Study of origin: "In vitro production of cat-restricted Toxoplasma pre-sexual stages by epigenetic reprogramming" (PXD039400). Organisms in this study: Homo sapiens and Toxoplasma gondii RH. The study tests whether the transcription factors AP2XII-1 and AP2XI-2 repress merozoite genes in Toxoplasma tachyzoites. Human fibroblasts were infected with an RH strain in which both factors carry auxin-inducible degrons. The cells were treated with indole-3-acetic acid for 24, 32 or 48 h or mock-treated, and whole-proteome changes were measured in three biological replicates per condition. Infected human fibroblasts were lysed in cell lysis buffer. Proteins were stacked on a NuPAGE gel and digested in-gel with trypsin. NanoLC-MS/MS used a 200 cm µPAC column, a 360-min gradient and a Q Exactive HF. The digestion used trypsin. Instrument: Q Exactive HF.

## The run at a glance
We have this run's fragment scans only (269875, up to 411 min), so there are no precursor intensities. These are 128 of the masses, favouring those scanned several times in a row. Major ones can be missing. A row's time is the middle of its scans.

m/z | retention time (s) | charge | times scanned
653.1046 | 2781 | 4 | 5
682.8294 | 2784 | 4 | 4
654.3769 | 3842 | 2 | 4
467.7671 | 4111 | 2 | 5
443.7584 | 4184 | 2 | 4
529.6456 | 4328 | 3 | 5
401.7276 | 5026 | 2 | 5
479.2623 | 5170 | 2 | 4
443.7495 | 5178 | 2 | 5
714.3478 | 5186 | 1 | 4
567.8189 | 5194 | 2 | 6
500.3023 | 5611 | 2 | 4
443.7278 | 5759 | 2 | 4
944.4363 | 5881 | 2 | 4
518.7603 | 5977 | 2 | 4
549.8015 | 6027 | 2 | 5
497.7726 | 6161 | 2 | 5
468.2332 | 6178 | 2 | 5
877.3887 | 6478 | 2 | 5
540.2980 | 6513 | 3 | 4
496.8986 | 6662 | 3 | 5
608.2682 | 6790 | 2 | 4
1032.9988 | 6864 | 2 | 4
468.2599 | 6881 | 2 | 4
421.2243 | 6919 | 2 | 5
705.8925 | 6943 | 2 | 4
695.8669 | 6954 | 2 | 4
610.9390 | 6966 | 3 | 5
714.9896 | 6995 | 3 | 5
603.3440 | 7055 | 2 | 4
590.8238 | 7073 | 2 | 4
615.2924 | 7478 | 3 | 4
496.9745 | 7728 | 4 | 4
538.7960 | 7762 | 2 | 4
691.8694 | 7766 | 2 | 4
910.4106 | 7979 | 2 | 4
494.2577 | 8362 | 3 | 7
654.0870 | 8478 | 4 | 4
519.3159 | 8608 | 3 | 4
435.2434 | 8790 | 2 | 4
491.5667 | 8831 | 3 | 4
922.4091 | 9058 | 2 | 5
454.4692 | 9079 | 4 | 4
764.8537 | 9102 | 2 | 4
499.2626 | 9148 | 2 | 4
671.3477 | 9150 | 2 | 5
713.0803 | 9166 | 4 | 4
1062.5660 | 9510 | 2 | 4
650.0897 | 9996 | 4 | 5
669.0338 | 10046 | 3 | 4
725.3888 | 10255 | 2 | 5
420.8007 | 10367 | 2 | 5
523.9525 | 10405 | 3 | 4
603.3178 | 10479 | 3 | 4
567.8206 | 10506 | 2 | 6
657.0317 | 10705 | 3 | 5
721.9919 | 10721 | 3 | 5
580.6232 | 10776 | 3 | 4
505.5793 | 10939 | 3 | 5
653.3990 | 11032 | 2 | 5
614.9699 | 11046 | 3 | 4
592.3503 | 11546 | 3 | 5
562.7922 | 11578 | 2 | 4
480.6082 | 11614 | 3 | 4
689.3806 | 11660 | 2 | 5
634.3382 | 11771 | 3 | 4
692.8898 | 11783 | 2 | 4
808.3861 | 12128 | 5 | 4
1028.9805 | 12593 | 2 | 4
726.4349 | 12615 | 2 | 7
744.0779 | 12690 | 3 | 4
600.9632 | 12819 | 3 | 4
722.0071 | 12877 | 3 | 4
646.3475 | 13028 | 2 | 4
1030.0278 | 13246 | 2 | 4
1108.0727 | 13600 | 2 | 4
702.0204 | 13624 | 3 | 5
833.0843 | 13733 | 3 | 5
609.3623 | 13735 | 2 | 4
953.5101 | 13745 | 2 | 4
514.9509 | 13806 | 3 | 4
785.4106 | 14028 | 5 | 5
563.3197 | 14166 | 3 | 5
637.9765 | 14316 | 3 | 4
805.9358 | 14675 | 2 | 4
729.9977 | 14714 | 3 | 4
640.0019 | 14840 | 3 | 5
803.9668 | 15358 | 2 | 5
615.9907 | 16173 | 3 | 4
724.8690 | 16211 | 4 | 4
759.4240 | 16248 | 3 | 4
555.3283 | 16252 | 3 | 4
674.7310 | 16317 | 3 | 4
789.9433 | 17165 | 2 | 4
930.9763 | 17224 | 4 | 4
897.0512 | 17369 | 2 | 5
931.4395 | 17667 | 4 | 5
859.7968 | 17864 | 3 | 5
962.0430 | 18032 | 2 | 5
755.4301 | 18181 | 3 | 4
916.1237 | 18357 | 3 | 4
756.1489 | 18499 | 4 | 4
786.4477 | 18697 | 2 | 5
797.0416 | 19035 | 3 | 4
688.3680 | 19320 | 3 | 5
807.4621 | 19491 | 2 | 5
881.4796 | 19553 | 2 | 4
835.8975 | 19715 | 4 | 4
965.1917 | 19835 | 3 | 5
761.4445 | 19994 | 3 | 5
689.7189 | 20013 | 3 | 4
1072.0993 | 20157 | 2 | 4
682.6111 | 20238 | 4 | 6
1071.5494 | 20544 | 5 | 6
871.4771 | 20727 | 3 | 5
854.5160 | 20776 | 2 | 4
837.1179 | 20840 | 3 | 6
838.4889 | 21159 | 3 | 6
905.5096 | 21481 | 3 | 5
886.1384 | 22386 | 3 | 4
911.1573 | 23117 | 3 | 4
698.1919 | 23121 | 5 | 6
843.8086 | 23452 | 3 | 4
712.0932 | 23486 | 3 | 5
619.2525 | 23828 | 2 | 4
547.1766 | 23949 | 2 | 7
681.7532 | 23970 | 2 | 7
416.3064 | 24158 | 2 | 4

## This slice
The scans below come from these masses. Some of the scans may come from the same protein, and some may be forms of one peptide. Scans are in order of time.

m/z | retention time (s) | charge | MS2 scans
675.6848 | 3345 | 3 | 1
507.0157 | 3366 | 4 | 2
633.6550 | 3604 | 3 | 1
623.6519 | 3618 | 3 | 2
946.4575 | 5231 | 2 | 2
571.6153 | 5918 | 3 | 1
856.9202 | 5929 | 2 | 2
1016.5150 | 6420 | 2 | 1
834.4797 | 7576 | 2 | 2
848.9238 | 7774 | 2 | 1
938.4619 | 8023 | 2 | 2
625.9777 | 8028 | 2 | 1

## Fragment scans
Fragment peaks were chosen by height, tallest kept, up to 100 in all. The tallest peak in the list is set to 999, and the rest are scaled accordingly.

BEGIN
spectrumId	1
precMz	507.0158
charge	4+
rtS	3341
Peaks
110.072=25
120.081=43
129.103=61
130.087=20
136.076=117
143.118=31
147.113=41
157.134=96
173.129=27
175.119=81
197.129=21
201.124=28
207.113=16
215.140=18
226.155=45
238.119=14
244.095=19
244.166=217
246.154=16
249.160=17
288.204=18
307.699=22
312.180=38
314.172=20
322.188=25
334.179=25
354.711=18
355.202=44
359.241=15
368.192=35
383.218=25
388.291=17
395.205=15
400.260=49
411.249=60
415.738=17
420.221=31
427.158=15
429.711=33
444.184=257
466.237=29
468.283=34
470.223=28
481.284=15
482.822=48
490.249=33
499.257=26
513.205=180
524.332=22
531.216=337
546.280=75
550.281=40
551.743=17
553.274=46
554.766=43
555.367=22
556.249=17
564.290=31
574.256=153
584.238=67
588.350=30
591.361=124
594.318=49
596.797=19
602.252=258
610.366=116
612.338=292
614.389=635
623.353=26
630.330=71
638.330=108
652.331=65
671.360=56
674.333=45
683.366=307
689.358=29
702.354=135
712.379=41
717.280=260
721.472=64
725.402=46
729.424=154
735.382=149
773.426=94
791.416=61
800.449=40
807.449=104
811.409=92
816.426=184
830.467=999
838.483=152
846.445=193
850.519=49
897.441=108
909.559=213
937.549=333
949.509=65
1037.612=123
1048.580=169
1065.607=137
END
Plausible peptides:
1. RDGDSADQSEGRPVVLVPK	90%
From: a variant or close relative of cAMP-dependent protein kinase (TGRH88_021190, Q1JSD9, Toxoplasma gondii)
What each peak is: y1-H2O at 129.103, y1-NH3 at 130.087, y1 at 147.113, y2-H2O at 226.155, y2 at 244.166, b4-NH3 at 427.158, b4 at 444.184, y9++ at 482.822, b5-H2O at 513.205, b5 at 531.216, a6 at 574.256, b6-H2O at 584.238, b6 at 602.252, b7 at 717.280

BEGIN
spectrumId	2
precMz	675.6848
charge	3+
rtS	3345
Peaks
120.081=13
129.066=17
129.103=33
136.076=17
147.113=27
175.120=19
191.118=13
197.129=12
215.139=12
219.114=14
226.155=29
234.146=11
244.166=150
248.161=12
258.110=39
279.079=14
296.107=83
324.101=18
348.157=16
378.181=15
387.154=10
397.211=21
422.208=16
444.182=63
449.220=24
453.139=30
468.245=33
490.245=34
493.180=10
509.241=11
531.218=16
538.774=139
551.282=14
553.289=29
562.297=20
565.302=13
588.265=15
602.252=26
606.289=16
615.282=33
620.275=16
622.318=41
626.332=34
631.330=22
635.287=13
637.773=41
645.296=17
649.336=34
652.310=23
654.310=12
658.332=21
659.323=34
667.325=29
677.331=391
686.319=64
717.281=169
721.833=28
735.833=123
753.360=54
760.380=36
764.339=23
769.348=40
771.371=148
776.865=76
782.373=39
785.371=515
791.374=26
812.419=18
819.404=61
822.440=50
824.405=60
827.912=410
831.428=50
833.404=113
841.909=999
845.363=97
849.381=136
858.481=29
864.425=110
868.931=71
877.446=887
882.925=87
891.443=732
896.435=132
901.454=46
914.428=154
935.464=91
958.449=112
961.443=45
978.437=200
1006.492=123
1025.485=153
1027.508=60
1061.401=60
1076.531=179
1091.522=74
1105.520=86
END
Same neutral mass as scan 1, at another charge and at about the same time. The peaks in common include that scan's b4, b5, b6, b7, y1 and y2.
Plausible peptides:
1. RDGDSADQSEGRPVVLVPK	99%
From: a variant or close relative of cAMP-dependent protein kinase (TGRH88_021190, Q1JSD9, Toxoplasma gondii)
What each peak is: y1-H2O at 129.103, y1 at 147.113, int(PV) at 197.129, y2-H2O at 226.155, y2 at 244.166, b4 at 444.182, b5 at 531.218, b6 at 602.252, b12++ at 637.773, b7 at 717.281, b14++ at 735.833, b15++ at 785.371, b16-NH3++ at 833.404, b16++ at 841.909, b17-NH3++ at 882.925, b17++ at 891.443

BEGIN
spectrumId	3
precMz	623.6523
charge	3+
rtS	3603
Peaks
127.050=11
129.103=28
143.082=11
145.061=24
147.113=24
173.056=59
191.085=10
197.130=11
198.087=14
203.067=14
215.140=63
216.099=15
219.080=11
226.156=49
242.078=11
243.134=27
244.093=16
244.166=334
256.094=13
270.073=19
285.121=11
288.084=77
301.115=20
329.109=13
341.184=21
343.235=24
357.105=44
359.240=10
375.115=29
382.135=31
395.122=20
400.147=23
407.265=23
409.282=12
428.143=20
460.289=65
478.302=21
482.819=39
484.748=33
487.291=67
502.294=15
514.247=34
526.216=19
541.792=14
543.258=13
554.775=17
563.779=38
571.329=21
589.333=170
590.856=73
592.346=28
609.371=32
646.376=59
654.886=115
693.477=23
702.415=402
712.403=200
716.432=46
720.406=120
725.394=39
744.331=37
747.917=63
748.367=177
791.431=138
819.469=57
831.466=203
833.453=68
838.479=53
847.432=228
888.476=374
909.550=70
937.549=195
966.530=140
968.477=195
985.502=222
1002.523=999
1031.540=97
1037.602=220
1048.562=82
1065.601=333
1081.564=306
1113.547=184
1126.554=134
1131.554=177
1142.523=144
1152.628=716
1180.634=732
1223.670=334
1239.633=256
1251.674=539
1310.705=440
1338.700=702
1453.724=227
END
Against scan 2, this peptide measures about 156.10 Da lighter. Shared peaks include scan 2's y1 and y2. Moved by the same mass: that scan's b4 to 288.084 (b3 here), b5 to 375.115 (b4 here).
Plausible peptides:
1. DGDSADQSEGRPVVLVPK	90%
From: a variant or close relative of cAMP-dependent protein kinase (TGRH88_021190, Q1JSD9, Toxoplasma gondii)
What each peak is: y1-H2O at 129.103, a2 at 145.061, y1 at 147.113, b2 at 173.056, y2-H2O at 226.156, y2 at 244.166, b3-H2O at 270.073, b3 at 288.084, y3 at 343.235, b4-H2O at 357.105, b4 at 375.115, b5-H2O at 428.143, y9++ at 482.819, y11++ at 590.856, y12-NH3++ at 646.376, y12++ at 654.886, y13++ at 712.403, y14++ at 747.917, y15++ at 791.431

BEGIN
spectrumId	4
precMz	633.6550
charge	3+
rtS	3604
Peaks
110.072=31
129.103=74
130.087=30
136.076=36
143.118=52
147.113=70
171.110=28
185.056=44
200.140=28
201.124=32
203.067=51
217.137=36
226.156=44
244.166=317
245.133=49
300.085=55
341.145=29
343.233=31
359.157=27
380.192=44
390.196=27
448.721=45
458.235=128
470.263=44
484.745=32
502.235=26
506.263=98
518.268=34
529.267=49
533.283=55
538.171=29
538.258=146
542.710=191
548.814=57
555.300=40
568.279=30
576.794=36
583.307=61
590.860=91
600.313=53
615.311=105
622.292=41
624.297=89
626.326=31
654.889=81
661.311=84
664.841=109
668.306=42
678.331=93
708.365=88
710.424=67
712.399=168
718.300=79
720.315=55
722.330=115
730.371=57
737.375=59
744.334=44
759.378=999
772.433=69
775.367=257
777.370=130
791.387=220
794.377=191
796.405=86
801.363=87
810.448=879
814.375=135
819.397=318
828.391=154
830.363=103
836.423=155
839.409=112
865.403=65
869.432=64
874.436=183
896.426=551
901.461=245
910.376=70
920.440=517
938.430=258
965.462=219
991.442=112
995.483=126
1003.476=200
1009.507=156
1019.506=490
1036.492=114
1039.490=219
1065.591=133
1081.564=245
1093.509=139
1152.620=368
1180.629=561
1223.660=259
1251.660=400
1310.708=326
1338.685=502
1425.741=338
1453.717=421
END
Plausible peptides:
1. DSDSADQSEGRPVVLVPK	90%
From: a variant or close relative of cAMP-dependent protein kinase (TGRH88_021190, Q1JSD9, Toxoplasma gondii)
What each peak is: y1-H2O at 129.103, y1-NH3 at 130.087, y1 at 147.113, b2-H2O at 185.056, b2 at 203.067, y2-H2O at 226.156, y2 at 244.166, b3-H2O at 300.085, y3 at 343.233, y11++ at 590.860, y12++ at 654.889, y13++ at 712.399, b14++ at 722.330, b16-H2O++ at 819.397, b16++ at 828.391

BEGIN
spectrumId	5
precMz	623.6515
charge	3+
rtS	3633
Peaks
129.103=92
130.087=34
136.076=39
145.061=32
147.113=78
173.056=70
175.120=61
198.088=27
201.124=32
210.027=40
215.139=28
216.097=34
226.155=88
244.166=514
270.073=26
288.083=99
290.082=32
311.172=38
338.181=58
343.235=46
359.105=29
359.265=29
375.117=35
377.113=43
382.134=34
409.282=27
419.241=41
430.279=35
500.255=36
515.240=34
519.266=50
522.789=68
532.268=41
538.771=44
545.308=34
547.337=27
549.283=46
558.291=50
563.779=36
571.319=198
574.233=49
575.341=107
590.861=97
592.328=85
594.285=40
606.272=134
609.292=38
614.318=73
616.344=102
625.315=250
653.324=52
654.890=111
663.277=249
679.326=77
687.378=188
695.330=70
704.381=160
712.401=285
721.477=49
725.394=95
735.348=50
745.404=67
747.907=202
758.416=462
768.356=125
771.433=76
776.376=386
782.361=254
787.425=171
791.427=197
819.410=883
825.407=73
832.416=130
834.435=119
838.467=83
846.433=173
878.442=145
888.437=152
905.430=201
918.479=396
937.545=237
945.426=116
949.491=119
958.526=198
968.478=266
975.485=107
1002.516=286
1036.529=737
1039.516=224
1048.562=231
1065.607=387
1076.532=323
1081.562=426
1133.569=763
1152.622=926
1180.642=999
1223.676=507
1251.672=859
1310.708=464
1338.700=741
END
The same precursor as scan 3. Shared peaks include that scan's y1, y2, y3, y11++, y12++, y13++, y14++ and y15++.
Plausible peptides:
1. DGDSADQSEGRPVVLVPK	90%
From: a variant or close relative of cAMP-dependent protein kinase (TGRH88_021190, Q1JSD9, Toxoplasma gondii)
What each peak is: y1-H2O at 129.103, y1-NH3 at 130.087, a2 at 145.061, y1 at 147.113, b2 at 173.056, y2-H2O at 226.155, y2 at 244.166, b3-H2O at 270.073, b3 at 288.083, y3 at 343.235, b4 at 375.117, y10++ at 547.337, y11++ at 590.861, y12++ at 654.890, y13++ at 712.401, y14++ at 747.907, y15++ at 791.427
Probable second peptide in the scan: LGGTVDESELVK [z=2] - y3 at 359.265, y5 at 575.341, y6 at 704.381, y7 at 819.410, y8 at 918.479, y11 at 1133.569

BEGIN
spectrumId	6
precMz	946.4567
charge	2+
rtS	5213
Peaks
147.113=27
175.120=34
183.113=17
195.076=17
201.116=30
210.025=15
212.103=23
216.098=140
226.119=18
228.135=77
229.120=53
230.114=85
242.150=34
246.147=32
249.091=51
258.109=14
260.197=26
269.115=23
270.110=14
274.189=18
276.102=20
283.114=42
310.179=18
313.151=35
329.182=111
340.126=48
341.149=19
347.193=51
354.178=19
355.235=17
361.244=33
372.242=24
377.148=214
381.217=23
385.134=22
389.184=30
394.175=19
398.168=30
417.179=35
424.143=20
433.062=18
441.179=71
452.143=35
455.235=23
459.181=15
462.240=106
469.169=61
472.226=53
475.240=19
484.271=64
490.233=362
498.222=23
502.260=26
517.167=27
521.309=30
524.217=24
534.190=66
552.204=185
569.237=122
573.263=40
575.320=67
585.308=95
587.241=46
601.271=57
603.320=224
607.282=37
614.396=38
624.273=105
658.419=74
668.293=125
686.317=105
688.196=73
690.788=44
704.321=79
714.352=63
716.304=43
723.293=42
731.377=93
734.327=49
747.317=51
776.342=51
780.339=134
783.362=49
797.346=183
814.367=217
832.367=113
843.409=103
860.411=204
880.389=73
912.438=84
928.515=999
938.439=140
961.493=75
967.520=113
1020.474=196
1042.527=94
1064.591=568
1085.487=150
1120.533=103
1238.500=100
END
Plausible peptides:
1. TM[Oxidation]QLLQETVQGNGETQV	99%
From: a variant or close relative of cAMP-dependent protein kinase (TGRH88_021190, Q1JSD9, Toxoplasma gondii)
What each peak is: y2-H2O at 228.135, y2-NH3 at 229.120, y2 at 246.147, b2 at 249.091, b3-CH4SO at 313.151, y3-H2O at 329.182, y3 at 347.193, int(QLL) at 355.235, b3 at 377.148, int(M[Oxidation]QL) at 389.184, a4 at 462.240, b4-H2O at 472.226, b4 at 490.233, a5 at 575.320, b5-H2O at 585.308, b5 at 603.320, y7-H2O at 686.317, y7 at 704.321, b6-NH3 at 714.352, b6 at 731.377, y8-H2O at 814.367, b7 at 860.411, b9-H2O at 1042.527

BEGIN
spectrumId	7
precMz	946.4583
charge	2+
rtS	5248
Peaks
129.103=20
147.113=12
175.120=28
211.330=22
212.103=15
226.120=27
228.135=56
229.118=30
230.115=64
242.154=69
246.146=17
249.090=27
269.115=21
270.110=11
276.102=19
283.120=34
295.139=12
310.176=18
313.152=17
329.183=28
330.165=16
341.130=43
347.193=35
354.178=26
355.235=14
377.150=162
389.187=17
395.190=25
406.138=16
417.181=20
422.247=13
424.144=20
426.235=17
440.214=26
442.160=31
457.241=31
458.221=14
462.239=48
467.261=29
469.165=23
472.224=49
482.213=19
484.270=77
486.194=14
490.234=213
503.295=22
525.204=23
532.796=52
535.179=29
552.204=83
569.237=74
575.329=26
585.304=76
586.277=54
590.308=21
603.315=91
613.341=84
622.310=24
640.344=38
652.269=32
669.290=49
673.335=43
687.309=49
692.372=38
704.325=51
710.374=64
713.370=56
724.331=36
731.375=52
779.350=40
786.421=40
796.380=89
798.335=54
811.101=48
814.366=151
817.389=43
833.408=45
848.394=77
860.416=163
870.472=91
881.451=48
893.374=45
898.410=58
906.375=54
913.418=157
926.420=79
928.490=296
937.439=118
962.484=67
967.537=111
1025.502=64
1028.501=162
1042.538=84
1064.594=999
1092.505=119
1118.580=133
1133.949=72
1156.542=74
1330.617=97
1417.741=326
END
The same precursor as scan 6. The peaks in common include that scan's b3, b4, b5, b6, b7, y2, y3 and y7.
Plausible peptides:
1. TM[Oxidation]QLLQETVQGNGETQV	99%
From: a variant or close relative of cAMP-dependent protein kinase (TGRH88_021190, Q1JSD9, Toxoplasma gondii)
What each peak is: y2-H2O at 228.135, y2-NH3 at 229.118, y2 at 246.146, b2 at 249.090, b3-CH4SO at 313.152, y3-H2O at 329.183, y3-NH3 at 330.165, y3 at 347.193, int(QLL) at 355.235, b3 at 377.150, int(M[Oxidation]QL) at 389.187, b4-CH4SO at 426.235, y4-H2O at 458.221, a4 at 462.239, b4-H2O at 472.224, b4 at 490.234, b5-H2O at 585.304, b5 at 603.315, y7 at 704.325, b6-H2O at 713.370, b6 at 731.375, y8-H2O at 814.366, b7 at 860.416, b9-H2O at 1042.538

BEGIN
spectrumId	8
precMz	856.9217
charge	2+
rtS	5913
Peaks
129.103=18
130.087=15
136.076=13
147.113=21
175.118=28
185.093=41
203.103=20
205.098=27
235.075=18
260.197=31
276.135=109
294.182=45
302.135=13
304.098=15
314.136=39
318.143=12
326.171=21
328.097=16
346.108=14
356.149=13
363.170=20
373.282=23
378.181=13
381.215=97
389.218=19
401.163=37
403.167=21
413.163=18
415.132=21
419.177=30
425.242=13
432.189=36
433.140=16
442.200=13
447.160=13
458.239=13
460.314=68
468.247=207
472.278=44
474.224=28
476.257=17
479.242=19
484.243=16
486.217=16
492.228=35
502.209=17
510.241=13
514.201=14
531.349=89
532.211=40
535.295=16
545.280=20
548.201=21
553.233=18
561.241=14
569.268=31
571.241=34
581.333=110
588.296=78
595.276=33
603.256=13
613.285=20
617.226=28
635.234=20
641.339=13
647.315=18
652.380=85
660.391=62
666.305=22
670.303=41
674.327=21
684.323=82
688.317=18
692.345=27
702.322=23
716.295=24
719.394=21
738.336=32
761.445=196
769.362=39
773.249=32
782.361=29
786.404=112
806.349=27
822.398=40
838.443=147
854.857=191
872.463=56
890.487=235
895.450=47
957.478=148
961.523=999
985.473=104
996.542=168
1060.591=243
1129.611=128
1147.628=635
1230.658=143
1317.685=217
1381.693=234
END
Plausible peptides:
1. TTESM[Oxidation]SVAETEASILK	99%
From: a variant or close relative of cAMP-dependent protein kinase (TGRH88_021190, Q1JSD9, Toxoplasma gondii)
What each peak is: y1-H2O at 129.103, y1-NH3 at 130.087, y1 at 147.113, b2-H2O at 185.093, b2 at 203.103, int(SM[Oxidation]) at 235.075, y2 at 260.197, int(AET) at 302.135, b3-H2O at 314.136, y3 at 373.282, b4-H2O at 401.163, b4 at 419.177, y4 at 460.314, y5 at 531.349, b5-H2O at 548.201, b6-H2O at 635.234, y6 at 660.391, b7-CH4SO at 688.317, y7 at 761.445, y8 at 890.487, y9 at 961.523, y10 at 1060.591, y11-H2O at 1129.611, y11 at 1147.628, y12-CH4SO at 1230.658, y13-CH4SO at 1317.685, y13 at 1381.693

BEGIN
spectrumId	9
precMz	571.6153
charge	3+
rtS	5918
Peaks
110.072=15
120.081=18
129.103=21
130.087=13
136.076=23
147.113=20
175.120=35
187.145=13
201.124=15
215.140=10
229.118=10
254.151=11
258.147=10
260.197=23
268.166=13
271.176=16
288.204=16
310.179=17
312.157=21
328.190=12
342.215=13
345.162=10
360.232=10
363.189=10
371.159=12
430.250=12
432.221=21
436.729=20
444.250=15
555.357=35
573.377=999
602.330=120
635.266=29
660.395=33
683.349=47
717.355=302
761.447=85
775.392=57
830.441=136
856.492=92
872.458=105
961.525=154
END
Same neutral mass as scan 8, at another charge and at about the same time. The peaks in common include scan 8's y1, y2, y6, y7 and y9.
Plausible peptides:
1. TTESM[Oxidation]SVAETEASILK	90%
From: a variant or close relative of cAMP-dependent protein kinase (TGRH88_021190, Q1JSD9, Toxoplasma gondii)
What each peak is: y1-H2O at 129.103, y1-NH3 at 130.087, y1 at 147.113, y3++ at 187.145, y2 at 260.197, y6 at 660.395, y7 at 761.447, y9 at 961.525

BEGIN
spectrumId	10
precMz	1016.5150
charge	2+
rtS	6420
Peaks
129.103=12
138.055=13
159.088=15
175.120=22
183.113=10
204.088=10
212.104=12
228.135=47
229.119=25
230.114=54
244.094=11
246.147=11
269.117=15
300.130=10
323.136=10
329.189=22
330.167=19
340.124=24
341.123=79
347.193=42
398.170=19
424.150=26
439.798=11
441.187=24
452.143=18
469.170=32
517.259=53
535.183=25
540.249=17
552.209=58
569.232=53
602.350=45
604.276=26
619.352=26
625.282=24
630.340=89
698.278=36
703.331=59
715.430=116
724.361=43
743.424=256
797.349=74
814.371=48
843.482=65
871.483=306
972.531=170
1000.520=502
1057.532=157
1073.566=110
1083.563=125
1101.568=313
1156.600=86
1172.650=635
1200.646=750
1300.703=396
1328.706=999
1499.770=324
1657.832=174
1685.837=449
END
Relative to scan 7, this peptide measures about 140.11 Da heavier. The peaks in common include scan 7's y2 and y3. Shifted by that mass: scan 7's b3 to 517.259 (b4 here), b4 to 630.340 (b5 here), b5 to 743.424 (b6 here), b6 to 871.483 (b7 here), b7 to 1000.520 (b8 here).
Plausible peptides:
1. RTMQLLQETVQGNGETQV	99%
From: a variant or close relative of cAMP-dependent protein kinase (TGRH88_021190, Q1JSD9, Toxoplasma gondii)
What each peak is: int(TQ-H2O) at 212.104, y2-H2O at 228.135, y2-NH3 at 229.119, int(TQ) at 230.114, y2 at 246.147, int(QGN) at 300.130, y3-NH3 at 330.167, y3 at 347.193, b4 at 517.259, a5 at 602.350, b5 at 630.340, a6 at 715.430, b6 at 743.424, y8-H2O at 814.371, b7 at 871.483, a8 at 972.531, b8 at 1000.520, b9-H2O at 1083.563, b9 at 1101.568, a10 at 1172.650, b10 at 1200.646, a11 at 1300.703, b11 at 1328.706, b13 at 1499.770, a15 at 1657.832, b15 at 1685.837

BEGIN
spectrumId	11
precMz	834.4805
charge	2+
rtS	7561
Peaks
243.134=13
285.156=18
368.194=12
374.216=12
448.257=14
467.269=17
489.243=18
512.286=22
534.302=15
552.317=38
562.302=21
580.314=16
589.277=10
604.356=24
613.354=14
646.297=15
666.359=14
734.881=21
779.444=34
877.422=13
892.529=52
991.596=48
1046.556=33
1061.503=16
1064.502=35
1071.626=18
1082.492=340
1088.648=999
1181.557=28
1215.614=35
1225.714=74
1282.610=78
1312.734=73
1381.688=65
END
Plausible peptides:
1. LEISHPVILYQTVR	99%
From: a variant or close relative of cAMP-dependent protein kinase (TGRH88_021190, Q1JSD9, Toxoplasma gondii)
What each peak is: b2 at 243.134, a5 at 552.317, b5-H2O at 562.302, b5 at 580.314, y10-H2O++ at 604.356, y10++ at 613.354, y5 at 666.359, y6 at 779.444, y7 at 892.529, y8 at 991.596, y9-NH3 at 1071.626, y9 at 1088.648, y10 at 1225.714, y11 at 1312.734

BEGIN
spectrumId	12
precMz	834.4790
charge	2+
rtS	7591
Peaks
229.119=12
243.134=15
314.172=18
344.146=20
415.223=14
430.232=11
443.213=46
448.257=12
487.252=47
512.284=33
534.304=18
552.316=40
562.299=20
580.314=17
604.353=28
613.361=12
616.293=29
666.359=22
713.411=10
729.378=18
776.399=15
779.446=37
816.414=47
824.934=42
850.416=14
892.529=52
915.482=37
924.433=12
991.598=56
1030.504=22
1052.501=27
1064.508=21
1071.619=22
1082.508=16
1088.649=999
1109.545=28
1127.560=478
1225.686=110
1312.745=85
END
Same precursor as scan 11. The peaks in common include that scan's b5, y5, y6, y7, y8, y9, y10++ and y11.
Plausible peptides:
1. LEISHPVILYQTVR	99%
From: a variant or close relative of cAMP-dependent protein kinase (TGRH88_021190, Q1JSD9, Toxoplasma gondii)
What each peak is: b2 at 243.134, a5 at 552.316, b5-H2O at 562.299, b5 at 580.314, y10-H2O++ at 604.353, y10++ at 613.361, y5 at 666.359, y12++ at 713.411, y6 at 779.446, y7 at 892.529, y8 at 991.598, y9-NH3 at 1071.619, y9 at 1088.649, y11 at 1312.745
Probable second peptide in the scan: VDVEVPDVSLEGPEGK [z=2] - b3 at 314.172, y4 at 430.232, b4 at 443.213, y5 at 487.252, y6 at 616.293, y7 at 729.378, y8 at 816.414, y9 at 915.482, y10 at 1030.504, y11 at 1127.560

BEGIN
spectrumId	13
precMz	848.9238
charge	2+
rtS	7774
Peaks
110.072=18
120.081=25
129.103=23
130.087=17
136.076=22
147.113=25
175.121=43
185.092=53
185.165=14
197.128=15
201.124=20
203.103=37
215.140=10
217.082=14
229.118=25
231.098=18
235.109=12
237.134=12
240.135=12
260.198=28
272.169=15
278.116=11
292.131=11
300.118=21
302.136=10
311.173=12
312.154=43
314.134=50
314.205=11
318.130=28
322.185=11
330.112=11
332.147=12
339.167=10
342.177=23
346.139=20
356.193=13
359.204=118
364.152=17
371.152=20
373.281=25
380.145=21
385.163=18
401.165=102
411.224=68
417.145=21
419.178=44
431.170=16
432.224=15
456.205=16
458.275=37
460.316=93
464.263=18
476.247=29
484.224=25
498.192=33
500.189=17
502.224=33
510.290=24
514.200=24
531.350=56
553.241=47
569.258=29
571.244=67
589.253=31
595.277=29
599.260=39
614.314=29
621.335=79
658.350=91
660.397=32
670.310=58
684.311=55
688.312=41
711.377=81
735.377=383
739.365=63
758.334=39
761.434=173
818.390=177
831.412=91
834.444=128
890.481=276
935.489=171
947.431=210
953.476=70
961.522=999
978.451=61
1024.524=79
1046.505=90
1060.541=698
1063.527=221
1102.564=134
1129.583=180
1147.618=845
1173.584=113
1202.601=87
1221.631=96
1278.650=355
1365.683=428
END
Against scan 9, the neutral mass is about 15.99 Da lighter. Shared peaks include that scan's y1, y2, y6, y7 and y9.
Plausible peptides:
1. TTESMSVAETEASILK	99%
From: a variant or close relative of cAMP-dependent protein kinase (TGRH88_021190, Q1JSD9, Toxoplasma gondii)
What each peak is: y1-H2O at 129.103, y1-NH3 at 130.087, y1 at 147.113, b2-H2O at 185.092, int(SI) at 201.124, b2 at 203.103, int(ES) at 217.082, int(TE) at 231.098, y2 at 260.198, int(TES-H2O) at 300.118, int(AET) at 302.136, b3-H2O at 314.134, int(SIL) at 314.205, int(TES) at 318.130, b3 at 332.147, y3 at 373.281, b4-H2O at 401.165, b4 at 419.178, y4 at 460.316, y5 at 531.350, y6 at 660.397, y14-NH3++ at 739.365, y7 at 761.434, y8 at 890.481, y9 at 961.522, y11 at 1147.618, y12 at 1278.650, y13 at 1365.683

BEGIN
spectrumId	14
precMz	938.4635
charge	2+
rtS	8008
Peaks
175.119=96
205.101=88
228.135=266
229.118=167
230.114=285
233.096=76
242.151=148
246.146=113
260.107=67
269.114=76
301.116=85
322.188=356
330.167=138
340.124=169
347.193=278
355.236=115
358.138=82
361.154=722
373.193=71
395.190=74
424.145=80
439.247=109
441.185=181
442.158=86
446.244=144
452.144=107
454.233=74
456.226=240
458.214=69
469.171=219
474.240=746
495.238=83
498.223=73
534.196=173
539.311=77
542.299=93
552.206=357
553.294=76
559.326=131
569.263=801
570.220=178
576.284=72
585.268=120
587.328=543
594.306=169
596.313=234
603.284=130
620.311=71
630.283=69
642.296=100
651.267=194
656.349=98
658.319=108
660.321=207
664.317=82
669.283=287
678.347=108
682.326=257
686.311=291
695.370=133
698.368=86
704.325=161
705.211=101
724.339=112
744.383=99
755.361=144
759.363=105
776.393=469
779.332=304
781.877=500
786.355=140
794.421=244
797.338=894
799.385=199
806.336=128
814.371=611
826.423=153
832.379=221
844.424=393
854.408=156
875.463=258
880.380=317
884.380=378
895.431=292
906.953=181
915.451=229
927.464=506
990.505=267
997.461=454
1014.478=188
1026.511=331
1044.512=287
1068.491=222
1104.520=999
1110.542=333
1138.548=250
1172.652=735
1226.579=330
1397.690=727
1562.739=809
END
Against scan 6, this peptide measures about 15.99 Da lighter. The peaks in common include that scan's y2, y3 and y7. Moved by the same mass: scan 6's b3 to 361.154, b4 to 474.240, b5 to 587.328, b7 to 844.424.
Plausible peptides:
1. TMQLLQETVQGNGETQV	99%
From: a variant or close relative of cAMP-dependent protein kinase (TGRH88_021190, Q1JSD9, Toxoplasma gondii)
What each peak is: a2 at 205.101, y2-H2O at 228.135, y2-NH3 at 229.118, b2 at 233.096, y2 at 246.146, int(NGE) at 301.116, y3-NH3 at 330.167, y3 at 347.193, int(QLL) at 355.236, int(GNGE) at 358.138, b3 at 361.154, int(MQL) at 373.193, a4 at 446.244, b4-H2O at 456.226, b4 at 474.240, a5 at 559.326, b5 at 587.328, y6-NH3 at 630.283, y7-H2O at 686.311, y7 at 704.325, y8-H2O at 814.371, b7-H2O at 826.423, y8 at 832.379, b7 at 844.424, b8-H2O at 927.464, y10-H2O at 1014.478

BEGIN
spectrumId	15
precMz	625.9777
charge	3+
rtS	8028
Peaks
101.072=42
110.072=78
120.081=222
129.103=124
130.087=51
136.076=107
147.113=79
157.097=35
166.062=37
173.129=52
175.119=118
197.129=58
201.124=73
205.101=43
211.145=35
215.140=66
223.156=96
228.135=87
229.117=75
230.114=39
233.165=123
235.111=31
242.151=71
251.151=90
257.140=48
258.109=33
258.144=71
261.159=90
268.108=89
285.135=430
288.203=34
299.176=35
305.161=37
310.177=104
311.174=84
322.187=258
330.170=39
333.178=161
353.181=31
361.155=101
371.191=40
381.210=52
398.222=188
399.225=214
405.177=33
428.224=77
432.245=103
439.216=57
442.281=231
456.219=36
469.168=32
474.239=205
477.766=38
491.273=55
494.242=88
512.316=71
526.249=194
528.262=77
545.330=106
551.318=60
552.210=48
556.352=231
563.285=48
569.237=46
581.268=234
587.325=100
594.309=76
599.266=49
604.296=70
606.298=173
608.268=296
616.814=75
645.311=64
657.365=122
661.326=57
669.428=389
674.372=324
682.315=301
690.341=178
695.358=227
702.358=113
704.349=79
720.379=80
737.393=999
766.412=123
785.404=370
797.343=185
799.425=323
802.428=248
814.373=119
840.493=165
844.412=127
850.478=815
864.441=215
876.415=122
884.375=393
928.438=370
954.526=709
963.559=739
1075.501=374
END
The same neutral mass as scan 14, at another charge and at about the same time. Shared peaks include scan 14's b3, b4, b5 and b7.
Plausible peptides:
1. TMQLLQETVQGNGETQV	90%
From: a variant or close relative of cAMP-dependent protein kinase (TGRH88_021190, Q1JSD9, Toxoplasma gondii)
What each peak is: immonium Q at 101.072, a2 at 205.101, y2-H2O at 228.135, y2-NH3 at 229.117, y3-NH3 at 330.170, b3 at 361.155, b4-H2O at 456.219, b4 at 474.239, b5 at 587.325, y8-H2O at 814.373, b7 at 844.412, b8-NH3 at 928.438
Probable second peptide in the scan: FGM[Oxidation]KPYTSFQELVGEK [z=3] - y1 at 147.113, y3 at 333.178, y4 at 432.245, y5 at 545.330, y6 at 674.372, y7 at 802.428

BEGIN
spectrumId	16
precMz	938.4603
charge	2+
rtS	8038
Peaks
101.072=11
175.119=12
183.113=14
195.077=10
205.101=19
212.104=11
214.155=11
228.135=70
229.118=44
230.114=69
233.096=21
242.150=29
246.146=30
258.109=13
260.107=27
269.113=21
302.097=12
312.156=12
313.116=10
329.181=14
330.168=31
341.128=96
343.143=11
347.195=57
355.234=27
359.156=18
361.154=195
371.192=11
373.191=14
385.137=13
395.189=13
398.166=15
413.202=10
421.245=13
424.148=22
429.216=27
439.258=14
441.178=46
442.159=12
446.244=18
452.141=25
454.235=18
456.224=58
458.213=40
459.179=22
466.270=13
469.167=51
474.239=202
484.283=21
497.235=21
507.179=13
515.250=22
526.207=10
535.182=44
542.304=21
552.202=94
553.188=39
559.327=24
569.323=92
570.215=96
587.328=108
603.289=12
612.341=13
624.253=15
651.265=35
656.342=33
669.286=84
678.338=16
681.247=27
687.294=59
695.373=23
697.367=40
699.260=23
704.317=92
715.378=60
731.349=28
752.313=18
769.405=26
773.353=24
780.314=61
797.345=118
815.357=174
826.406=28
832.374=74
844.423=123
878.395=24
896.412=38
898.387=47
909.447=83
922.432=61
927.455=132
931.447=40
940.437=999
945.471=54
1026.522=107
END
Same neutral mass as scan 15, at another charge and at about the same time. The peaks in common include scan 15's b3, b4, b5 and b7.
Plausible peptides:
1. TMQLLQETVQGNGETQV	99%
From: a variant or close relative of cAMP-dependent protein kinase (TGRH88_021190, Q1JSD9, Toxoplasma gondii)
What each peak is: immonium Q at 101.072, a2 at 205.101, y2-H2O at 228.135, y2-NH3 at 229.118, b2 at 233.096, y2 at 246.146, y3-H2O at 329.181, y3-NH3 at 330.168, b3-H2O at 343.143, y3 at 347.195, int(QLL) at 355.234, int(QET) at 359.156, b3 at 361.154, int(LQE) at 371.192, int(MQL) at 373.191, a4 at 446.244, b4-H2O at 456.224, b4 at 474.239, y5-H2O at 515.250, a5 at 559.327, b5 at 587.328, y7-NH3 at 687.294, b6-H2O at 697.367, y7 at 704.317, b6 at 715.378, y8-NH3 at 815.357, b7-H2O at 826.406, y8 at 832.374, b7 at 844.423, b8-H2O at 927.455, y9 at 931.447, b8 at 945.471, b9-H2O at 1026.522

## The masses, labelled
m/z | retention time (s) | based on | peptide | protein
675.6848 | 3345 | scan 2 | RDGDSADQSEGRPVVLVPK | a variant or close relative of cAMP-dependent protein kinase (Q1JSD9)
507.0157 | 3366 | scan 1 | RDGDSADQSEGRPVVLVPK | a variant or close relative of cAMP-dependent protein kinase (Q1JSD9)
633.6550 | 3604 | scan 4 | DSDSADQSEGRPVVLVPK | a variant or close relative of cAMP-dependent protein kinase (Q1JSD9)
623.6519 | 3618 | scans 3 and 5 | DGDSADQSEGRPVVLVPK | a variant or close relative of cAMP-dependent protein kinase (Q1JSD9)
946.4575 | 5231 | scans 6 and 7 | TM[Oxidation]QLLQETVQGNGETQV | a variant or close relative of cAMP-dependent protein kinase (Q1JSD9)
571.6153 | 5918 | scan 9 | TTESM[Oxidation]SVAETEASILK | a variant or close relative of cAMP-dependent protein kinase (Q1JSD9)
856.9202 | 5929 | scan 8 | TTESM[Oxidation]SVAETEASILK | a variant or close relative of cAMP-dependent protein kinase (Q1JSD9)
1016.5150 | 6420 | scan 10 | RTMQLLQETVQGNGETQV | a variant or close relative of cAMP-dependent protein kinase (Q1JSD9)
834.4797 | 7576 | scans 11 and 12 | LEISHPVILYQTVR | a variant or close relative of cAMP-dependent protein kinase (Q1JSD9)
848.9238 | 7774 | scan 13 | TTESMSVAETEASILK | a variant or close relative of cAMP-dependent protein kinase (Q1JSD9)
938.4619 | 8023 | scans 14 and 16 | TMQLLQETVQGNGETQV | a variant or close relative of cAMP-dependent protein kinase (Q1JSD9)
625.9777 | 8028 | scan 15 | TMQLLQETVQGNGETQV | a variant or close relative of cAMP-dependent protein kinase (Q1JSD9)

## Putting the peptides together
- Scans 1, 2, 3, 4, 5, 6, 7, 8, 9, 10, 11, 12, 13, 14, 15 and 16: 7 peptides of cAMP-dependent protein kinase (TGRH88_021190, Q1JSD9, Toxoplasma gondii) or of its close relatives.